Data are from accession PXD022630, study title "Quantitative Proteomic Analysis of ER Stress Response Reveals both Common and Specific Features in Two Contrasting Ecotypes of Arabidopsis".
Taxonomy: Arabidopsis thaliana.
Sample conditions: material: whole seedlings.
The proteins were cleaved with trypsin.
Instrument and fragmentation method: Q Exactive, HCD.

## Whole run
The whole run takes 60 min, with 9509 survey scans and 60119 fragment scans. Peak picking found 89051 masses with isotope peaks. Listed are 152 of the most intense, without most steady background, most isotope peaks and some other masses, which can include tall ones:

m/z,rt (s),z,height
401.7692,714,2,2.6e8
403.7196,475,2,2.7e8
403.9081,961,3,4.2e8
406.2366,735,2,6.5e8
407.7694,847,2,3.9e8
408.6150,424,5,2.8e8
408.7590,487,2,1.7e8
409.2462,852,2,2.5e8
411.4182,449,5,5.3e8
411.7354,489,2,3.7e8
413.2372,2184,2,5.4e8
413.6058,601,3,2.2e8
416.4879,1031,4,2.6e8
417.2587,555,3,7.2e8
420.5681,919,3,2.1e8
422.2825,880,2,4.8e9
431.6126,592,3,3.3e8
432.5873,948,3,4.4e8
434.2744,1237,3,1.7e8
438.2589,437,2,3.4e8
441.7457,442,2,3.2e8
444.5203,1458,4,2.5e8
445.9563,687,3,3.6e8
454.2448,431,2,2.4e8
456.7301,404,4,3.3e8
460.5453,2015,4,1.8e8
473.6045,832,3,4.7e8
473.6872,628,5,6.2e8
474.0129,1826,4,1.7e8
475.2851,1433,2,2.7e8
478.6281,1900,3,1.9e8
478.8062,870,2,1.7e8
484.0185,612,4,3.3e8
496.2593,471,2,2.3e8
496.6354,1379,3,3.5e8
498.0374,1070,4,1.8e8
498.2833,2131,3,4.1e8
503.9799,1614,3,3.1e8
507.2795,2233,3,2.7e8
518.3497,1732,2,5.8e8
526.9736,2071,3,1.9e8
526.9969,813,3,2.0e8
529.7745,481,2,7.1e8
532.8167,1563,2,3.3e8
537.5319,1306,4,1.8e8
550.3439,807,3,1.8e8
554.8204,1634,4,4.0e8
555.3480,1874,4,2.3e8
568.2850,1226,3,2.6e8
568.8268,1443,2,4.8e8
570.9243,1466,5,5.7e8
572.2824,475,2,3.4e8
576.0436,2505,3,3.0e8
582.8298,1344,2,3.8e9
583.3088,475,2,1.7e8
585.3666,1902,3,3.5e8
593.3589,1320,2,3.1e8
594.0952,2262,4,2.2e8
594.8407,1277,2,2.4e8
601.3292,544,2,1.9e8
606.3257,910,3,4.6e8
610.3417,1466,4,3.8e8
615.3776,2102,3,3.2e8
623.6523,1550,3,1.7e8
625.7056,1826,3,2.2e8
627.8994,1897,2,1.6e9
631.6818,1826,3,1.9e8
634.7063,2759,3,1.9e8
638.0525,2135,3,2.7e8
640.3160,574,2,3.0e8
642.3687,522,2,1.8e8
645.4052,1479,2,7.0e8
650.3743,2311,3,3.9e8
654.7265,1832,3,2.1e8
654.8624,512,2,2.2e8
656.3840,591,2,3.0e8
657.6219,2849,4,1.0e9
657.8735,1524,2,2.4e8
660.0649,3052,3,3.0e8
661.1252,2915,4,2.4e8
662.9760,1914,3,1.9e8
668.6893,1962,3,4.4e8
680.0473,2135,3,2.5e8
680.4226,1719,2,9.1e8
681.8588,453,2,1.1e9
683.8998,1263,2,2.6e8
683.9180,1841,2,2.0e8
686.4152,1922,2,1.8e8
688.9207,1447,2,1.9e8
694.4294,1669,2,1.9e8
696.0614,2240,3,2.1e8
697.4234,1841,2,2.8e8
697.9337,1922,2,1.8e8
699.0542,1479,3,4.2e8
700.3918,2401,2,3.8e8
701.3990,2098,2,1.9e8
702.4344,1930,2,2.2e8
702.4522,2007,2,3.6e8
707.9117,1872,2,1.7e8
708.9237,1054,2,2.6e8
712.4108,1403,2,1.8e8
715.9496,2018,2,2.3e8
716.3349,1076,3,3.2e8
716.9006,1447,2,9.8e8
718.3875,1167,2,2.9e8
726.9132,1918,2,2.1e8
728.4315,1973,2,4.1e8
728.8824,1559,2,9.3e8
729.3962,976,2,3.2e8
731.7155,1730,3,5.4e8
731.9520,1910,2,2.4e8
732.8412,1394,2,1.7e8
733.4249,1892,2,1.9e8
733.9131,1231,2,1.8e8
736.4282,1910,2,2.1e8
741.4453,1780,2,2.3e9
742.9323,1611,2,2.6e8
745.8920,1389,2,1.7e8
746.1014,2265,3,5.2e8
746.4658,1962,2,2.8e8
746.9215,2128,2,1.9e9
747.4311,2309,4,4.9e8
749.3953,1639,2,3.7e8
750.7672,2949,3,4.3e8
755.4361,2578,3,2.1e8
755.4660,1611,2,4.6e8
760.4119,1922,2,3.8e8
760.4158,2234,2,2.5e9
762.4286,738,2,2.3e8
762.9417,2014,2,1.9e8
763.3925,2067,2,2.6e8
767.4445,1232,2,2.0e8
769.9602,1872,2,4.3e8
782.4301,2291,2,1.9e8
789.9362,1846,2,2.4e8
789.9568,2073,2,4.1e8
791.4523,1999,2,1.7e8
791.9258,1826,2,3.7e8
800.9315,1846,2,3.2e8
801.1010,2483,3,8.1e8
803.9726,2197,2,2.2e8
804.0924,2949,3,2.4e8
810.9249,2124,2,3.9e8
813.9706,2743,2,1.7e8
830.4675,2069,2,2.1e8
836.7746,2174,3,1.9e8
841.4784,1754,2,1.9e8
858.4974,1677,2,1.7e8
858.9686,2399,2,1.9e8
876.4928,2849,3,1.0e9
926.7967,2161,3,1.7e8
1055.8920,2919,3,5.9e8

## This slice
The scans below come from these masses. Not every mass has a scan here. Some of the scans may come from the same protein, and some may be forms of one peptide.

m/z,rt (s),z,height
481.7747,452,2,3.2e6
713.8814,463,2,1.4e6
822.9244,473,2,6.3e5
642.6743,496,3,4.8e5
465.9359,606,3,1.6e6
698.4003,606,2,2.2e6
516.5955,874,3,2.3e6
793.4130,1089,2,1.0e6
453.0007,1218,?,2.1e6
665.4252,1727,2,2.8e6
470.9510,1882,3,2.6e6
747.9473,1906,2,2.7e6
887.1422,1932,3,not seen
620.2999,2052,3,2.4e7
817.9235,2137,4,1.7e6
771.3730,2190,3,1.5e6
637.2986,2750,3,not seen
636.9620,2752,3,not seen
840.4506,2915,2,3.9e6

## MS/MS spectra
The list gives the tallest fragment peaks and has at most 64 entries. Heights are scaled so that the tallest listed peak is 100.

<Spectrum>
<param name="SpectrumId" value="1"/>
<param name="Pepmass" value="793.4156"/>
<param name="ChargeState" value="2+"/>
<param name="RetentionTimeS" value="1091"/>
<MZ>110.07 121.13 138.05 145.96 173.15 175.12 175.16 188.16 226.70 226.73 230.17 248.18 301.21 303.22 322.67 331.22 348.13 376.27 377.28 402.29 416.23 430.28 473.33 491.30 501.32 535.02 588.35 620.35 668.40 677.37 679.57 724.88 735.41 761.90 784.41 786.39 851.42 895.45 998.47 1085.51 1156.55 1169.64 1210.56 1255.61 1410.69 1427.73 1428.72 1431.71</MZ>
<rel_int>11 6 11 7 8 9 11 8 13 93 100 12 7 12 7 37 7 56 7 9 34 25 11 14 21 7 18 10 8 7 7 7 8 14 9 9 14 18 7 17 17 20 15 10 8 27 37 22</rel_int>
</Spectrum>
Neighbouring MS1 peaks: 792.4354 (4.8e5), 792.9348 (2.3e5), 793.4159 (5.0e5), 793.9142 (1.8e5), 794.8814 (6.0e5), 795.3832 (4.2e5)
What it could be:
1. [TMT6plex]-TVASFC[Carbamidomethyl]AEDK[TMT6plex] | 99%
What each peak is: whole tag (230.17) | a1 (303.22) | b1 (331.22) | y1 (376.27) | y1 M+1 (377.28) | a2 (402.29) | b2 (430.28) | a3 (473.33) | y2 (491.30) | b3 (501.32) | b4 (588.35) | y3 (620.35) | b5 (735.41) | precursor-H2O++ (784.41) | y5 (851.42) | b6 (895.45) | y6 (998.47) | y7 (1085.51) | y8 (1156.55) | b9 (1210.56) | y9 (1255.61)

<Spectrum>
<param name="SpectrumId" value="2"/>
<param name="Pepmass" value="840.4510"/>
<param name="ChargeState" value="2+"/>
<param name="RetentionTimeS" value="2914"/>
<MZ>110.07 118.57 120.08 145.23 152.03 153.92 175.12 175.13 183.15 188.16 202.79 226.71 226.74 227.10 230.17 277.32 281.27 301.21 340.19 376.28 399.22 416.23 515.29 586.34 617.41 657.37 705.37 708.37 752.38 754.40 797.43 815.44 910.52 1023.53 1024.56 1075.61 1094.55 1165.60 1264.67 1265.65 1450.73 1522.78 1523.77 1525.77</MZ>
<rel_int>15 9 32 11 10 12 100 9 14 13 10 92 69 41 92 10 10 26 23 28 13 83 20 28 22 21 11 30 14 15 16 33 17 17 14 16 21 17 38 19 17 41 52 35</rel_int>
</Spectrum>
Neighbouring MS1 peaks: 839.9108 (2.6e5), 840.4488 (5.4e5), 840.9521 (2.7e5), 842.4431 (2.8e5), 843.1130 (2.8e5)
What it could be:
1. [TMT6plex]-ADVAAASIFAIMDR | 99%
What each peak is: imm. F (120.08) | y1 (175.12) | whole tag (230.17) | b1 (301.21) | b2 (416.23) | b3 (515.29) | b4 (586.34) | b5 (657.37) | y6 (752.38) | b7-H2O (797.43) | b7 (815.44) | b8-H2O (910.52) | y9 (1023.53) | b9 (1075.61) | y10 (1094.55) | y11 (1165.60) | y12 (1264.67)

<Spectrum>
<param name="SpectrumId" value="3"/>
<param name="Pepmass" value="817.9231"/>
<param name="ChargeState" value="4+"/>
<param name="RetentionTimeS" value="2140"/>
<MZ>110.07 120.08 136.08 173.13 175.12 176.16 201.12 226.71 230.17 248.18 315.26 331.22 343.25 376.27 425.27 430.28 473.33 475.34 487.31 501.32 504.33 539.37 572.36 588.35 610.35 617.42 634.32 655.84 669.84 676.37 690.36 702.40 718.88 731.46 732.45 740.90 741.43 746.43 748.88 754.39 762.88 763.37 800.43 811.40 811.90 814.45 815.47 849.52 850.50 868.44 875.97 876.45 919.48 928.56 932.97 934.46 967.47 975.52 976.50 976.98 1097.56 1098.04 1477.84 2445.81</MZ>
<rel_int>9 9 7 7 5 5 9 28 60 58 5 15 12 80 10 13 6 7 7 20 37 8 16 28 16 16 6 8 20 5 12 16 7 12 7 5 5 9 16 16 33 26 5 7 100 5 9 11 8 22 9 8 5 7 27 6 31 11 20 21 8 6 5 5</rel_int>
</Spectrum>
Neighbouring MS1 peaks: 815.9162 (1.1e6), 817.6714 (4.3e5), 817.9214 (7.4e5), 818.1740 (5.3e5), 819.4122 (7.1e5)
What it could be:
1. [TMT6plex]-FK[TMT6plex]DC[Carbamidomethyl]PLC[Carbamidomethyl]GADIESIEVDENLQK[TMT6plex] picked at isotope +1 | 99%
What each peak is: imm. F (120.08) | internal-SI-CO (173.13) | internal-SI (201.12) | whole tag (230.17) | y1 (376.27) | b3++ (425.27) | y2-NH3 (487.31) | y2 (504.33) | b6++ (610.35) | y3 (617.42) | b7++ (690.36) | y10++ (702.40) | b8++ (718.88) | y4 (731.46) | b9++ (754.39) | b10++ (811.90) | y12-H2O++ (814.45) | b3 (849.52) | b11++ (868.44) | b12++ (932.97) | b13-H2O++ (967.47) | y6 (975.52) | b13++ (976.50) | b15++ (1097.56)

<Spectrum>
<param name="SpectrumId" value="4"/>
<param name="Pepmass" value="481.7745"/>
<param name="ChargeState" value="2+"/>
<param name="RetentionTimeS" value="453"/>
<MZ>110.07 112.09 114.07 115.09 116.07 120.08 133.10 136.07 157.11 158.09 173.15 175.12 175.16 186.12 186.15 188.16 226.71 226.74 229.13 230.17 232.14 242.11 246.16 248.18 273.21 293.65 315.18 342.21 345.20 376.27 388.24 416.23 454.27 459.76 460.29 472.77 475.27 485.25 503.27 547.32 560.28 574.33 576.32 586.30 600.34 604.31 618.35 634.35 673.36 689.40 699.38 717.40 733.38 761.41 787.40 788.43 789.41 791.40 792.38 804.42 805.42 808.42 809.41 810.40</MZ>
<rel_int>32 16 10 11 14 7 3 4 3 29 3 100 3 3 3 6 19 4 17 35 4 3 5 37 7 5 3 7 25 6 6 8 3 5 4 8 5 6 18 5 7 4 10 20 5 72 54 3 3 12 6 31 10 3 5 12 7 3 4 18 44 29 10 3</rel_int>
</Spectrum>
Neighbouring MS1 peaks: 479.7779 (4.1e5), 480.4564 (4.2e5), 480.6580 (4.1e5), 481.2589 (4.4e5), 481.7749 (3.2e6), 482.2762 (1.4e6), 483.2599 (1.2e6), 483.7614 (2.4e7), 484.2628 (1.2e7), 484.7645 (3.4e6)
What it could be:
1. [TMT6plex]-DASTLAR | 99%
What each peak is: imm. R-NH3 (112.09) | y1-H2O (157.11) | y1-NH3 (158.09) | y1 (175.12) | y2-NH3 (229.13) | whole tag (230.17) | y2 (246.16) | y3-NH3 (342.21) | b1 (345.20) | a2 (388.24) | b2 (416.23) | y4 (460.29) | precursor-H2O++ (472.77) | a3 (475.27) | b3-H2O (485.25) | b3 (503.27) | y5 (547.32) | a4 (576.32) | b4-H2O (586.30) | y6-H2O (600.34) | b4 (604.31) | y6 (618.35) | a5 (689.40) | b5-H2O (699.38) | b5 (717.40) | b6 (788.43)

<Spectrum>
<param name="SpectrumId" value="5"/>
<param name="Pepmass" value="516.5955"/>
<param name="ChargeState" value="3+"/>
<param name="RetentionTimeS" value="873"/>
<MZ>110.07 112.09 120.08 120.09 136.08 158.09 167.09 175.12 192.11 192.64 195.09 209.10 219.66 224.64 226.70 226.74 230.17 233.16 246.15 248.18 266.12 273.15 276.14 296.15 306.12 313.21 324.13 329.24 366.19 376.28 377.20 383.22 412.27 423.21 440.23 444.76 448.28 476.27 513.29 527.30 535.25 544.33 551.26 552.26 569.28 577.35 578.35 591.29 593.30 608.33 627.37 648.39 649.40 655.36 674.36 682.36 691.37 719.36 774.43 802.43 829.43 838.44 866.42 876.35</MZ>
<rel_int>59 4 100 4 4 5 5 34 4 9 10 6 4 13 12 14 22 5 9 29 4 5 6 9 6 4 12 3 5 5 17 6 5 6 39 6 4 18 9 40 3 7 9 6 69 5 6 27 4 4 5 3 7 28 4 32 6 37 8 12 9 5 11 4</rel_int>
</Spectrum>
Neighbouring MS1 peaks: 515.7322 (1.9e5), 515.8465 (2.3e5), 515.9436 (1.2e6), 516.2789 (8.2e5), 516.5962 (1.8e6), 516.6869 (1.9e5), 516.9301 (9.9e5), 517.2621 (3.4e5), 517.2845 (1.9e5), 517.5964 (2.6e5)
What it could be:
1. [TMT6plex]-M[Oxidation]VDQFIEGHAR | 99%
What each peak is: imm. H (110.07) | imm. R-NH3 (112.09) | imm. F (120.08) | y1-NH3 (158.09) | internal-GH-CO (167.09) | y1 (175.12) | y3++ (192.11) | internal-GH (195.09) | internal-HA (209.10) | whole tag (230.17) | y2 (246.15) | internal-GHA (266.12) | y5-H2O++ (276.14) | internal-EGH-H2O (306.12) | internal-EGH (324.13) | y3-NH3 (366.19) | b1 (377.20) | y3 (383.22) | b2-CH4SO (412.27) | y4-NH3 (423.21) | y4 (440.23) | a2 (448.28) | b2 (476.27) | b3-CH4SO (527.30) | y5-H2O (551.26) | y5-H2O M+1 (552.26) | y5 (569.28) | b3 (591.29) | b4-CH4SO (655.36) | y6 (682.36) | a4 (691.37) | b4 (719.36) | b5-CH4SO (802.43) | y7 (829.43) | a5 (838.44) | b5 (866.42)

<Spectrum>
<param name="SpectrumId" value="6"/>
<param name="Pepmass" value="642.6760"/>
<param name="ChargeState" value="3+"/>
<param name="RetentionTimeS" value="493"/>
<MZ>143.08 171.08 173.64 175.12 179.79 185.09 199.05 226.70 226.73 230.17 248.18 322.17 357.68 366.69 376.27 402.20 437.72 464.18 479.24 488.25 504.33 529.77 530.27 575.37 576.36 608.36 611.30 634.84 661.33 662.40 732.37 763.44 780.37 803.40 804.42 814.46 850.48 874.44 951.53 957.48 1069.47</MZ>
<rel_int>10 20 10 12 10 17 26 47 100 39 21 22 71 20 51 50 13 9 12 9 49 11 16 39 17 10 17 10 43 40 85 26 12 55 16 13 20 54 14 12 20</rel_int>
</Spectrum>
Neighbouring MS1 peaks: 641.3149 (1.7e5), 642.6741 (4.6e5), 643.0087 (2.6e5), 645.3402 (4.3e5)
What it could be:
1. [TMT6plex]-ASDASAAATTSTSAQK[TMT6plex] | 99%
What each peak is: internal-AA (143.08) | whole tag (230.17) | y1 (376.27) | y2 (504.33) | y3 (575.37) | y3 M+1 (576.36) | b5 (661.33) | y4 (662.40) | b6 (732.37) | y5 (763.44) | b7 (803.40) | y15-H2O++ (804.42) | y6 (850.48) | b8 (874.44) | y7 (951.53) | b9-H2O (957.48)

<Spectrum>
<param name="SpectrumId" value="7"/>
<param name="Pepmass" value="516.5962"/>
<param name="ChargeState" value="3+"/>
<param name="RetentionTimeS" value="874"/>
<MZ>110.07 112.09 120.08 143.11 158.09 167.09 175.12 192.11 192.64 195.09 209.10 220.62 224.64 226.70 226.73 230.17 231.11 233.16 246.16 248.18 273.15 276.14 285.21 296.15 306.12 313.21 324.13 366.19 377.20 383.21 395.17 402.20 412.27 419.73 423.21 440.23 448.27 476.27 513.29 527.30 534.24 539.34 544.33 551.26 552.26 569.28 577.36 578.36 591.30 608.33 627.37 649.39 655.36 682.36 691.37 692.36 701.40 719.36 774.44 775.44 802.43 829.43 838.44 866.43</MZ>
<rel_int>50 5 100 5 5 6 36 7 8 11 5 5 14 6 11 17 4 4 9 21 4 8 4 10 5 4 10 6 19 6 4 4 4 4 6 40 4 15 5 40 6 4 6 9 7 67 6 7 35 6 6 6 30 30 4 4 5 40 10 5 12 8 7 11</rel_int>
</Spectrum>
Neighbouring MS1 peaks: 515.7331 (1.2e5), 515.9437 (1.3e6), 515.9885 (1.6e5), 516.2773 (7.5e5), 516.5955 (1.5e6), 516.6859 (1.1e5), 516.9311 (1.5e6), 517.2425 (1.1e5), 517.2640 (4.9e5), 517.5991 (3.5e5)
The same precursor as scan 5 and at about the same time. Recurring here: that scan's y1, y2, y3, y3++, y4, y5, y6 and y7.
What it could be:
1. [TMT6plex]-M[Oxidation]VDQFIEGHAR | 99%
What each peak is: imm. H (110.07) | imm. R-NH3 (112.09) | imm. F (120.08) | y1-NH3 (158.09) | internal-GH-CO (167.09) | y1 (175.12) | y3++ (192.11) | internal-GH (195.09) | internal-HA (209.10) | y4++ (220.62) | whole tag (230.17) | y2 (246.16) | y5-H2O++ (276.14) | internal-EGH-H2O (306.12) | internal-EGH (324.13) | y3-NH3 (366.19) | b1 (377.20) | y3 (383.21) | internal-EGHA (395.17) | b2-CH4SO (412.27) | y4-NH3 (423.21) | y4 (440.23) | a2 (448.27) | b2 (476.27) | b3-CH4SO (527.30) | y5-H2O (551.26) | y5-H2O M+1 (552.26) | y5 (569.28) | b3 (591.30) | b4-CH4SO (655.36) | y6 (682.36) | a4 (691.37) | b4 (719.36) | b5-CH4SO (802.43) | y7 (829.43) | a5 (838.44) | b5 (866.43)

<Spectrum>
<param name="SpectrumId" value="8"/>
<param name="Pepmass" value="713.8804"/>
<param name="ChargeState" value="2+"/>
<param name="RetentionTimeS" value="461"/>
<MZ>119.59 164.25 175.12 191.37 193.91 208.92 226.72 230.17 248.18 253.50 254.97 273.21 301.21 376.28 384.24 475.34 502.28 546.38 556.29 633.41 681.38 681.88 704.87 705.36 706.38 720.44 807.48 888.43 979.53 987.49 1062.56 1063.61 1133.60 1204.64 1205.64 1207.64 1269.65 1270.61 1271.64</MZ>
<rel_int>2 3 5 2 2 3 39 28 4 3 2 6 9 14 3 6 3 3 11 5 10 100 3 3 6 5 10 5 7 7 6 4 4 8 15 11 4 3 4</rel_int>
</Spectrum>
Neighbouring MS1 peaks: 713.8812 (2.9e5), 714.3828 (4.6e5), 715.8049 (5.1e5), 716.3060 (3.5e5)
What it could be:
1. [TMT6plex]-AM[Oxidation]GDSSSAVK[TMT6plex] | 99%
What each peak is: whole tag (230.17) | a1 (273.21) | b1 (301.21) | y1 (376.28) | b2-CH4SO (384.24) | y2 (475.34) | y3 (546.38) | b4-CH4SO (556.29) | y4 (633.41) | precursor-CH4SO++ (681.88) | precursor-H2O++ (704.87) | precursor-NH3++ (705.36) | y5 (720.44) | y6 (807.48) | b8-CH4SO (888.43) | y8 (979.53) | b9-CH4SO (987.49) | y9-CH4SO (1062.56)

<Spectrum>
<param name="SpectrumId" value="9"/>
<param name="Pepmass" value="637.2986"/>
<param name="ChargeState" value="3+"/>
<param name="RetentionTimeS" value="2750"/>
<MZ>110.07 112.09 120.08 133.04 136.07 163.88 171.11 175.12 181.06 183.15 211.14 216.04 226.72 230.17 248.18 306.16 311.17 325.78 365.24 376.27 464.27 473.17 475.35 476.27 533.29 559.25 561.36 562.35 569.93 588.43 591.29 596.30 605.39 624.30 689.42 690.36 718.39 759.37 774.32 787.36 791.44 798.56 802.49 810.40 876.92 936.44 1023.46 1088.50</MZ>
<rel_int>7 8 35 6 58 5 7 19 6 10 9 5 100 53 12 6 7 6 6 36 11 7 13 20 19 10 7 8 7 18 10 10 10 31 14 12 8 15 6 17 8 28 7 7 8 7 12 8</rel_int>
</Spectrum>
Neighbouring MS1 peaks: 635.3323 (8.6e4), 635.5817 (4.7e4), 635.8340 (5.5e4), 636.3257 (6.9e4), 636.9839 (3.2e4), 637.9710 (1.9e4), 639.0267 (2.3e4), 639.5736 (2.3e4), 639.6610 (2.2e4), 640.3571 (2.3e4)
What it could be:
1. [TMT6plex]-SFC[Carbamidomethyl]YVSDMVDGLMR picked at isotope +1 | 99%
What each peak is: imm. R-NH3 (112.09) | imm. F (120.08) | imm. C(cam) (133.04) | imm. Y (136.07) | y1 (175.12) | whole tag (230.17) | y2 (306.16) | b2 (464.27) | y4 (476.27) | y5 (591.29) | b3 (624.30) | y6 (690.36) | a4 (759.37) | b4 (787.36) | y8 (936.44) | y9 (1023.46) | b7 (1088.50)

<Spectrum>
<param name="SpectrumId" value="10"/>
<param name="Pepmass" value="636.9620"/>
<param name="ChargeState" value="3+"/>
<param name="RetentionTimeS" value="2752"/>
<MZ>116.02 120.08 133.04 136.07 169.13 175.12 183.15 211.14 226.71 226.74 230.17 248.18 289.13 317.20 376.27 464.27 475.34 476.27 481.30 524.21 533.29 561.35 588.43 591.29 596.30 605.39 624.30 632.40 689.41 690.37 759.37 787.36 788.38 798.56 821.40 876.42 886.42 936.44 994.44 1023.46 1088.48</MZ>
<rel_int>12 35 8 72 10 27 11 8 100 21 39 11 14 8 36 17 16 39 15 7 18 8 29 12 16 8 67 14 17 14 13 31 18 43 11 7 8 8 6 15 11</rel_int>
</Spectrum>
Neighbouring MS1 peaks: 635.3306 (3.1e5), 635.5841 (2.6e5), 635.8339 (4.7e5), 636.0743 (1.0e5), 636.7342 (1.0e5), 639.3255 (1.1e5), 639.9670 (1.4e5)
What it could be:
1. [TMT6plex]-SFC[Carbamidomethyl]YVSDMVDGLMR | 99%
What each peak is: imm. F (120.08) | imm. C(cam) (133.04) | imm. Y (136.07) | y1 (175.12) | whole tag (230.17) | y2-NH3 (289.13) | b1 (317.20) | b2 (464.27) | y4 (476.27) | y5 (591.29) | a3 (596.30) | b3 (624.30) | y6 (690.37) | a4 (759.37) | b4 (787.36) | y7 (821.40) | b5 (886.42) | y8 (936.44) | y9 (1023.46) | b7 (1088.48)

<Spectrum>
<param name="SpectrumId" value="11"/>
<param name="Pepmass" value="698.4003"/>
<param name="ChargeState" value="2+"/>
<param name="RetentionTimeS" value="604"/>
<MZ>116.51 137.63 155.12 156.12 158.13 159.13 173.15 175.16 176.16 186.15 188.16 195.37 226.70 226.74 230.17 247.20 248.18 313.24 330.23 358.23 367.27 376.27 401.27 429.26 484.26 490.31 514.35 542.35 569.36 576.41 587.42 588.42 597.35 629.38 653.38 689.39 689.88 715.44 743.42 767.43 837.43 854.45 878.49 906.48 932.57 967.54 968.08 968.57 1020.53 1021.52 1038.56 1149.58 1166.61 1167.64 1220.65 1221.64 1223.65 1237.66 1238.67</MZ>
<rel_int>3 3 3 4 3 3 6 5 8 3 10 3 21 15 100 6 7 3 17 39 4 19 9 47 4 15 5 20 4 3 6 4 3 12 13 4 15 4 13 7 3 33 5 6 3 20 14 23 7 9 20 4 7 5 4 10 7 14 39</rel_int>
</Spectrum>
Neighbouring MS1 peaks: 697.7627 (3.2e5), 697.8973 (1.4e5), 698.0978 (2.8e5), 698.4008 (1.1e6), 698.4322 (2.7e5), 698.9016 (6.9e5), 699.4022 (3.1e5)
What it could be:
1. [TMT6plex]-QAISNYNK[TMT6plex] | 99%
What each peak is: whole tag (230.17) | a1 (330.23) | b1 (358.23) | y1 (376.27) | a2 (401.27) | b2 (429.26) | y6++ (484.26) | y2 (490.31) | a3 (514.35) | b3 (542.35) | b4 (629.38) | y3 (653.38) | precursor-H2O++ (689.39) | precursor-NH3++ (689.88) | b5 (743.42) | y4 (767.43) | y5-NH3 (837.43) | y5 (854.45) | a6 (878.49) | b6 (906.48) | y6 (967.54) | b7 (1020.53) | b7 M+1 (1021.52) | y7 (1038.56)

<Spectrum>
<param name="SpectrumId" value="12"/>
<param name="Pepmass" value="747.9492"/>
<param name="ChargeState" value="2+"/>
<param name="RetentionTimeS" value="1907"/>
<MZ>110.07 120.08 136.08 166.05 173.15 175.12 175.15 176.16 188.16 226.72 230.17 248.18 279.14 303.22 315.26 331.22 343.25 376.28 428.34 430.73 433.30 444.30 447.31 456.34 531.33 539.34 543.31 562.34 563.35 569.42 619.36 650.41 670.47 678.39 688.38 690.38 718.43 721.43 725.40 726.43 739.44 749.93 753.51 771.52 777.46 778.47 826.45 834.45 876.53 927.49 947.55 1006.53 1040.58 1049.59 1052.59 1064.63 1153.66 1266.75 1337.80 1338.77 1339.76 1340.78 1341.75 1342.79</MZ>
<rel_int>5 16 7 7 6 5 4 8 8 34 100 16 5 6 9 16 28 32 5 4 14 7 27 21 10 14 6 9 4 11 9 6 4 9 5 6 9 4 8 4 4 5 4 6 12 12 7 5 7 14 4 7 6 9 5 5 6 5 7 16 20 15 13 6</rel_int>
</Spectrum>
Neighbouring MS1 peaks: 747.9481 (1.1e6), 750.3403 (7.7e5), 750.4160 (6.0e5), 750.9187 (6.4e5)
What it could be:
1. [TMT6plex]-TLSFVVGDAK[TMT6plex] | 99%
What each peak is: imm. F (120.08) | whole tag (230.17) | a1 (303.22) | b1 (331.22) | y1 (376.28) | b2 (444.30) | y2 (447.31) | b3 (531.33) | y3 (562.34) | y3 M+1 (563.35) | y4 (619.36) | a4 (650.41) | b4 (678.39) | y5 (718.43) | precursor-NH3++ (739.44) | b5 (777.46) | b6 (876.53) | y7-NH3 (947.55)

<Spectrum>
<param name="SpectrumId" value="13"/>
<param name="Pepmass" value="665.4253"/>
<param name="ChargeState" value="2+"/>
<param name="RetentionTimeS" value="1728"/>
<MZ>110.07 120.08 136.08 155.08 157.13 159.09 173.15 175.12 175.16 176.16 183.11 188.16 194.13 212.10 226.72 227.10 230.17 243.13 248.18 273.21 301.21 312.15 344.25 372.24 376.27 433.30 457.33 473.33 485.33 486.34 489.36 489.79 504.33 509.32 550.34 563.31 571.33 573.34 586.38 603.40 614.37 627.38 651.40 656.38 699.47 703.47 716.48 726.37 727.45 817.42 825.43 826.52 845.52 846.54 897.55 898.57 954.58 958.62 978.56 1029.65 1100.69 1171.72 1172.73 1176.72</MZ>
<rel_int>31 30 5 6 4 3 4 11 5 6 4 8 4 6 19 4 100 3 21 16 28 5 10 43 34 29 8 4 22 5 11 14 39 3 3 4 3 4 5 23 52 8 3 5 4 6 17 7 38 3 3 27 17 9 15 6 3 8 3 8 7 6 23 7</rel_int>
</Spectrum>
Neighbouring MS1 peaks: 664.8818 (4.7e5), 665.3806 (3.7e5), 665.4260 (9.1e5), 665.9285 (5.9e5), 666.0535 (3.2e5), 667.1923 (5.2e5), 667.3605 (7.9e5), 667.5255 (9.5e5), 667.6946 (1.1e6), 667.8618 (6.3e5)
What it could be:
1. [TMT6plex]-AAIELVAGK[TMT6plex] | 99%
What each peak is: whole tag (230.17) | internal-IE (243.13) | a1 (273.21) | b1 (301.21) | a2 (344.25) | b2 (372.24) | y1 (376.27) | y2 (433.30) | a3 (457.33) | b3 (485.33) | b3 M+1 (486.34) | y3 (504.33) | y4-NH3 (586.38) | y4 (603.40) | b4 (614.37) | y5-NH3 (699.47) | y5 (716.48) | b5 (727.45) | b6 (826.52) | y6 (845.52) | y6 M+1 (846.54) | b7 (897.55) | b7 M+1 (898.57) | b8 (954.58) | y7 (958.62) | y8 (1029.65)

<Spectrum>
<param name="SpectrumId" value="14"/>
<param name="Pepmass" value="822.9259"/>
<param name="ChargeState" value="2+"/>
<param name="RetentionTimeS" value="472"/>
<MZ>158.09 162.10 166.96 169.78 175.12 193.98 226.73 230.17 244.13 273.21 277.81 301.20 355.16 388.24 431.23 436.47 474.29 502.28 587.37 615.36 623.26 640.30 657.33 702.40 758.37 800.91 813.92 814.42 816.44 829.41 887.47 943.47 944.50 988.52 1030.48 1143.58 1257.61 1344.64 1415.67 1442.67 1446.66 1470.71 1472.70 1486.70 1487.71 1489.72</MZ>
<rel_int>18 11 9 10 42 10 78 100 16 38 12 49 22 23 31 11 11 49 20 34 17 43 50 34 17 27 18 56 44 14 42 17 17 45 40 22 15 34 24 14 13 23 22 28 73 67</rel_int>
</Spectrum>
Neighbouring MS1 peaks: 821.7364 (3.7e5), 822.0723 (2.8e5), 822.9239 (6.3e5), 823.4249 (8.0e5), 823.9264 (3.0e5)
What it could be:
1. [TMT6plex]-ASNLSNATPEQQR | 99%
What each peak is: y1-NH3 (158.09) | y1 (175.12) | whole tag (230.17) | a1 (273.21) | b1 (301.20) | internal-PEQ (355.16) | b2 (388.24) | y3 (431.23) | a3 (474.29) | b3 (502.28) | a4 (587.37) | b4 (615.36) | y5-NH3 (640.30) | y5 (657.33) | b5 (702.40) | y6 (758.37) | precursor-H2O++ (813.92) | precursor-NH3++ (814.42) | b6 (816.44) | y7 (829.41) | b7 (887.47) | y8 (943.47) | b8 (988.52) | y9 (1030.48) | y10 (1143.58) | y11 (1257.61) | y12 (1344.64) | b12 (1470.71)

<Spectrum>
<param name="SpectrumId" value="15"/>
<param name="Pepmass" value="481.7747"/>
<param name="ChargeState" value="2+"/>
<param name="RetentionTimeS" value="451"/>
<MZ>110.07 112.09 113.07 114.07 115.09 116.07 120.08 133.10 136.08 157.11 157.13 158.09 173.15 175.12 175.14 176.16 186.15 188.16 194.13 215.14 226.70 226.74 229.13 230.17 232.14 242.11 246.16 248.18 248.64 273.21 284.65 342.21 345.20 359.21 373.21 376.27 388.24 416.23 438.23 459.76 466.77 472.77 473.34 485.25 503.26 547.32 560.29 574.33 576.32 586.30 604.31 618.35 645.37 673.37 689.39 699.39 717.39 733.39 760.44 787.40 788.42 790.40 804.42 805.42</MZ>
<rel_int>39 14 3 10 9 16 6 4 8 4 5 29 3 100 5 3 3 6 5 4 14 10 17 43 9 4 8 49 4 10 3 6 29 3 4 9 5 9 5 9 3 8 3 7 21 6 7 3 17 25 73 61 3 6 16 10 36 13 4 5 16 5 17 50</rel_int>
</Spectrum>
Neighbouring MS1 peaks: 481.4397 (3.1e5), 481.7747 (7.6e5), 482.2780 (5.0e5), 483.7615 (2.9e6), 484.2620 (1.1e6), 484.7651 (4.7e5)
Same precursor as scan 4 and at about the same time. The peaks in common include that scan's b2, b3, b4, b5, y1, y2, y5 and y6.
What it could be:
1. [TMT6plex]-DASTLAR | 99%
What each peak is: imm. R-NH3 (112.09) | y1-H2O (157.11) | y1-NH3 (158.09) | y1 (175.12) | internal-TL (215.14) | y2-NH3 (229.13) | whole tag (230.17) | y2 (246.16) | y3-NH3 (342.21) | b1 (345.20) | internal-ASTL (373.21) | a2 (388.24) | b2 (416.23) | precursor-H2O++ (472.77) | b3-H2O (485.25) | b3 (503.26) | y5 (547.32) | a4 (576.32) | b4-H2O (586.30) | b4 (604.31) | y6 (618.35) | a5 (689.39) | b5-H2O (699.39) | b5 (717.39)

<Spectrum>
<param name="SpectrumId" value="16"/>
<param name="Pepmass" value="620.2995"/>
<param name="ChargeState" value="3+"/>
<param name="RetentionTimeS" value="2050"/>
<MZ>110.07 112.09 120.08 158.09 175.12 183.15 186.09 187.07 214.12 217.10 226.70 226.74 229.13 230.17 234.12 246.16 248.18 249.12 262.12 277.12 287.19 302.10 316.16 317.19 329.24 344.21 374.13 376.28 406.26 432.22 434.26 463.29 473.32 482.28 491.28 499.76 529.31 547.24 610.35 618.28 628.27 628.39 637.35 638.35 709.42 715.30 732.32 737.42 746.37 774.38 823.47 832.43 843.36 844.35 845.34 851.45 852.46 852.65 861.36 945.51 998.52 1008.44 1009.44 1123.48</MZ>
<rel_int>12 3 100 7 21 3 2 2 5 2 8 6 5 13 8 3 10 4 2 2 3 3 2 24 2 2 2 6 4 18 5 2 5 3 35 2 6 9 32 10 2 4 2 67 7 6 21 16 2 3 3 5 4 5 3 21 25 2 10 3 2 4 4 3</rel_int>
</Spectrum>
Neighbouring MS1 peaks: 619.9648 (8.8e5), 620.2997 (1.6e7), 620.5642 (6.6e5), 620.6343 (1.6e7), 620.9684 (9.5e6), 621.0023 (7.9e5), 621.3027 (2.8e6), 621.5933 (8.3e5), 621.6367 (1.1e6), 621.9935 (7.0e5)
What it could be:
1. [TMT6plex]-GFGFVNFENADDAAR | 99%
What each peak is: imm. R-NH3 (112.09) | imm. F (120.08) | y1-NH3 (158.09) | y1 (175.12) | internal-NA (186.09) | internal-AD (187.07) | internal-VN (214.12) | y2-NH3 (229.13) | whole tag (230.17) | internal-NF-CO (234.12) | y2 (246.16) | internal-FE-CO (249.12) | internal-NF (262.12) | internal-FE (277.12) | b1 (287.19) | internal-ADD (302.10) | y3 (317.19) | a2 (406.26) | y4 (432.22) | b2 (434.26) | a3 (463.29) | b3 (491.28) | y5 (547.24) | a4 (610.35) | y6 (618.28) | b4 (638.35) | a5 (709.42) | y7-NH3 (715.30) | y7 (732.32) | b5 (737.42) | a6 (823.47) | y8-H2O (843.36) | b6 (851.45) | y8 (861.36) | b7 (998.52)

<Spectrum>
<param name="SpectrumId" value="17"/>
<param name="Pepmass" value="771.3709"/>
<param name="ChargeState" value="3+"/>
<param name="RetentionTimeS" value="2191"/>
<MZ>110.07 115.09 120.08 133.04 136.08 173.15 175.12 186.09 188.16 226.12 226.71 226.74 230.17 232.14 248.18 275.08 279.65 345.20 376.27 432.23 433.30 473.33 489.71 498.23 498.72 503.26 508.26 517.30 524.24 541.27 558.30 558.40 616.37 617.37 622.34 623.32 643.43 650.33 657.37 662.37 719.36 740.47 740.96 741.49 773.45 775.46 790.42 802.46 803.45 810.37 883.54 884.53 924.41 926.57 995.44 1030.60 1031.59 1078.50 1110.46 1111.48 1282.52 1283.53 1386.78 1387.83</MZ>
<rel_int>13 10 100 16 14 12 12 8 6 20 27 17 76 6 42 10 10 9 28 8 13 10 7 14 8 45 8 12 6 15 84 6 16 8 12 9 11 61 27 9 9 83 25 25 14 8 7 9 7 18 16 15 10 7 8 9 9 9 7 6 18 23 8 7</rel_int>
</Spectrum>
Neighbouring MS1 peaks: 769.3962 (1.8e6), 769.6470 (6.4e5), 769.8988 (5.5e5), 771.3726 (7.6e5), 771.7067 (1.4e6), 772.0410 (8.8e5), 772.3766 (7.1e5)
What it could be:
1. [TMT6plex]-DSAFC[Carbamidomethyl]NADGDFLLVPQTGR | 99%
What each peak is: imm. F (120.08) | imm. C(cam) (133.04) | y1 (175.12) | whole tag (230.17) | y2 (232.14) | y5++ (279.65) | b1 (345.20) | b2 (432.23) | b3 (503.26) | y5-NH3 (541.27) | y5 (558.30) | a4 (622.34) | b4 (650.33) | y6 (657.37) | b5 (810.37) | y8 (883.54) | y8 M+1 (884.53) | b6 (924.41) | b7 (995.44) | y9 (1030.60) | y9 M+1 (1031.59) | b8 (1110.46) | b8 M+1 (1111.48) | b10 (1282.52) | b10 M+1 (1283.53)

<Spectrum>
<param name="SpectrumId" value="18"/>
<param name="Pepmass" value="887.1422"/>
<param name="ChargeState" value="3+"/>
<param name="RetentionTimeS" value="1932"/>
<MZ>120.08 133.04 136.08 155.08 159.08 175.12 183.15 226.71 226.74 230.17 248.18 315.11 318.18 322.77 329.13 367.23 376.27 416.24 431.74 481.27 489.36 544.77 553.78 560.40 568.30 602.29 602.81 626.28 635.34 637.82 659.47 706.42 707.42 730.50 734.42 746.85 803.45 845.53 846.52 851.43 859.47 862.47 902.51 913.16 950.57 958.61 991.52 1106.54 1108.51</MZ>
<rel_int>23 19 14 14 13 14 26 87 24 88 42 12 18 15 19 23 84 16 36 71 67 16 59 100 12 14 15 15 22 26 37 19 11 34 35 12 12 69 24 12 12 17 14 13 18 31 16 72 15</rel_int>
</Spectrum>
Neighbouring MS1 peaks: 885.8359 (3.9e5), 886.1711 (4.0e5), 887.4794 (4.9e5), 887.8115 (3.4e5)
What it could be:
1. [TMT6plex]-HNPGVQEDPAC[Carbamidomethyl]GPLLDAVAIK[TMT6plex] | 99%
What each peak is: imm. C(cam) (133.04) | internal-PG (155.08) | whole tag (230.17) | internal-C[Carbamidomethyl]GP (315.11) | b4++ (318.18) | internal-PAC[Carbamidomethyl] (329.13) | b1 (367.23) | y1 (376.27) | b6++ (431.74) | b2 (481.27) | y2 (489.36) | b8-H2O++ (544.77) | b8++ (553.78) | y3 (560.40) | b9++ (602.29) | internal-PGVQED (626.28) | b4 (635.34) | b10++ (637.82) | y4 (659.47) | a5 (706.42) | a5 M+1 (707.42) | y5 (730.50) | b5 (734.42) | y6 (845.53) | y6 M+1 (846.52) | b6 (862.47) | y7 (958.61) | b7 (991.52) | b8 (1106.54)

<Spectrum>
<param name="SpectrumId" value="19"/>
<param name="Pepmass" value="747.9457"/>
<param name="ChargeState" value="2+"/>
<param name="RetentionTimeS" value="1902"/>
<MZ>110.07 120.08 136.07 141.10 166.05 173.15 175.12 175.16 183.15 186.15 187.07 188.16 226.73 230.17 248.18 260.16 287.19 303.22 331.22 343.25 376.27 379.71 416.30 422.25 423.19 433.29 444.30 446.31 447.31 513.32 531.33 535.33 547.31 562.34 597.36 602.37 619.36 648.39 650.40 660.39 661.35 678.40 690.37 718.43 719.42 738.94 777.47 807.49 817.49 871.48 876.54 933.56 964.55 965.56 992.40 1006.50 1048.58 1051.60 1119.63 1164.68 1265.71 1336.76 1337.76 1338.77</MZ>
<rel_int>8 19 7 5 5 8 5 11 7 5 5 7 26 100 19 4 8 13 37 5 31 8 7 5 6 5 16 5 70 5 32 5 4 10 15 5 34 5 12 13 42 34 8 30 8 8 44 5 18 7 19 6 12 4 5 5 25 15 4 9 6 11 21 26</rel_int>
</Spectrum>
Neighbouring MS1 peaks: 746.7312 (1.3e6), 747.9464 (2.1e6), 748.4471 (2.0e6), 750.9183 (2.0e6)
Same precursor as scan 12 and at about the same time. Recurring here: that scan's b4, b5, b6, y1, y2, y3, y4 and y5.
What it could be:
1. [TMT6plex]-TLSFVVGDAK[TMT6plex] | 99%
What each peak is: imm. F (120.08) | internal-DA (187.07) | whole tag (230.17) | a1 (303.22) | b1 (331.22) | y1 (376.27) | a2 (416.30) | b2 (444.30) | y2 (447.31) | b3-H2O (513.32) | b3 (531.33) | y3 (562.34) | y4 (619.36) | a4 (650.40) | b4-H2O (660.39) | b4 (678.40) | y5 (718.43) | y5 M+1 (719.42) | precursor-H2O++ (738.94) | b5 (777.47) | y6 (817.49) | b6 (876.54) | b7 (933.56) | b8 (1048.58) | y8 (1051.60) | b9 (1119.63) | y9 (1164.68)

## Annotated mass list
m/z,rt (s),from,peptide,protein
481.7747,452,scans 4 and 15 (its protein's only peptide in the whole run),[TMT6plex]-DASTLAR,BIO3-BIO1 (rests on one peptide)
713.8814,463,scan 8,[TMT6plex]-AM[Oxidation]GDSSSAVK[TMT6plex],NCA1
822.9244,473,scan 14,[TMT6plex]-ASNLSNATPEQQR,PAB2
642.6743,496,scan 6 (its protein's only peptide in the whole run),[TMT6plex]-ASDASAAATTSTSAQK[TMT6plex],J domain-containing protein (A0A178W1I6) (rests on one peptide)
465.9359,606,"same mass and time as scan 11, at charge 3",[TMT6plex]-QAISNYNK[TMT6plex],ABCB4 (or a close relative)
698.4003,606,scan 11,[TMT6plex]-QAISNYNK[TMT6plex],ABCB4 (or a close relative)
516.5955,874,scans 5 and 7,[TMT6plex]-M[Oxidation]VDQFIEGHAR,NCA1
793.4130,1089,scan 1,[TMT6plex]-TVASFC[Carbamidomethyl]AEDK[TMT6plex],ABCB4 (or a close relative)
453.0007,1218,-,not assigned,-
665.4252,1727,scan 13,[TMT6plex]-AAIELVAGK[TMT6plex],ATHA2-1
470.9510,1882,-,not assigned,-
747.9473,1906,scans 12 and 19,[TMT6plex]-TLSFVVGDAK[TMT6plex],ATHA2-1
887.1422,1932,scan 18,[TMT6plex]-HNPGVQEDPAC[Carbamidomethyl]GPLLDAVAIK[TMT6plex],ATHA2-1
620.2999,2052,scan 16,[TMT6plex]-GFGFVNFENADDAAR,PAB2
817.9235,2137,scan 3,[TMT6plex]-FK[TMT6plex]DC[Carbamidomethyl]PLC[Carbamidomethyl]GADIESIEVDENLQK[TMT6plex] picked at isotope +1,NCA1
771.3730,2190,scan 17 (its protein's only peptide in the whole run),[TMT6plex]-DSAFC[Carbamidomethyl]NADGDFLLVPQTGR,HGO (rests on one peptide)
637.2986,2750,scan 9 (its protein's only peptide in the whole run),[TMT6plex]-SFC[Carbamidomethyl]YVSDMVDGLMR picked at isotope +1,UXS5 (rests on one peptide)
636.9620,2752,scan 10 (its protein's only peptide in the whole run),[TMT6plex]-SFC[Carbamidomethyl]YVSDMVDGLMR,UXS5 (rests on one peptide)
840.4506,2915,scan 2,[TMT6plex]-ADVAAASIFAIMDR,ABCB4

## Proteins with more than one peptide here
- Scans 1, 2 and 11: 3 peptides of ABC transporter B family member 4 (ABCB4, O80725). These scans cover residues 264-271, 913-922 and 1008-1021 of its 1286 residues. 2 of the peptides could also come from a close relative.
- Scans 3, 5, 7 and 8: 3 peptides of Protein NCA1 (NCA1, Q9M2V1). These scans cover residues 136-168 and 259-268 of its 405 residues.
- Scans 12, 13, 18 and 19: 3 peptides of F17A17.37 protein (ATHA2-1, Q9SFB1). These scans cover residues 163-183, 254-262 and 279-288 of its 365 residues.
- Scans 14 and 16: 2 peptides of Polyadenylate-binding protein 2 (PAB2, P42731). These scans cover residues 256-270 and 544-556 of its 629 residues.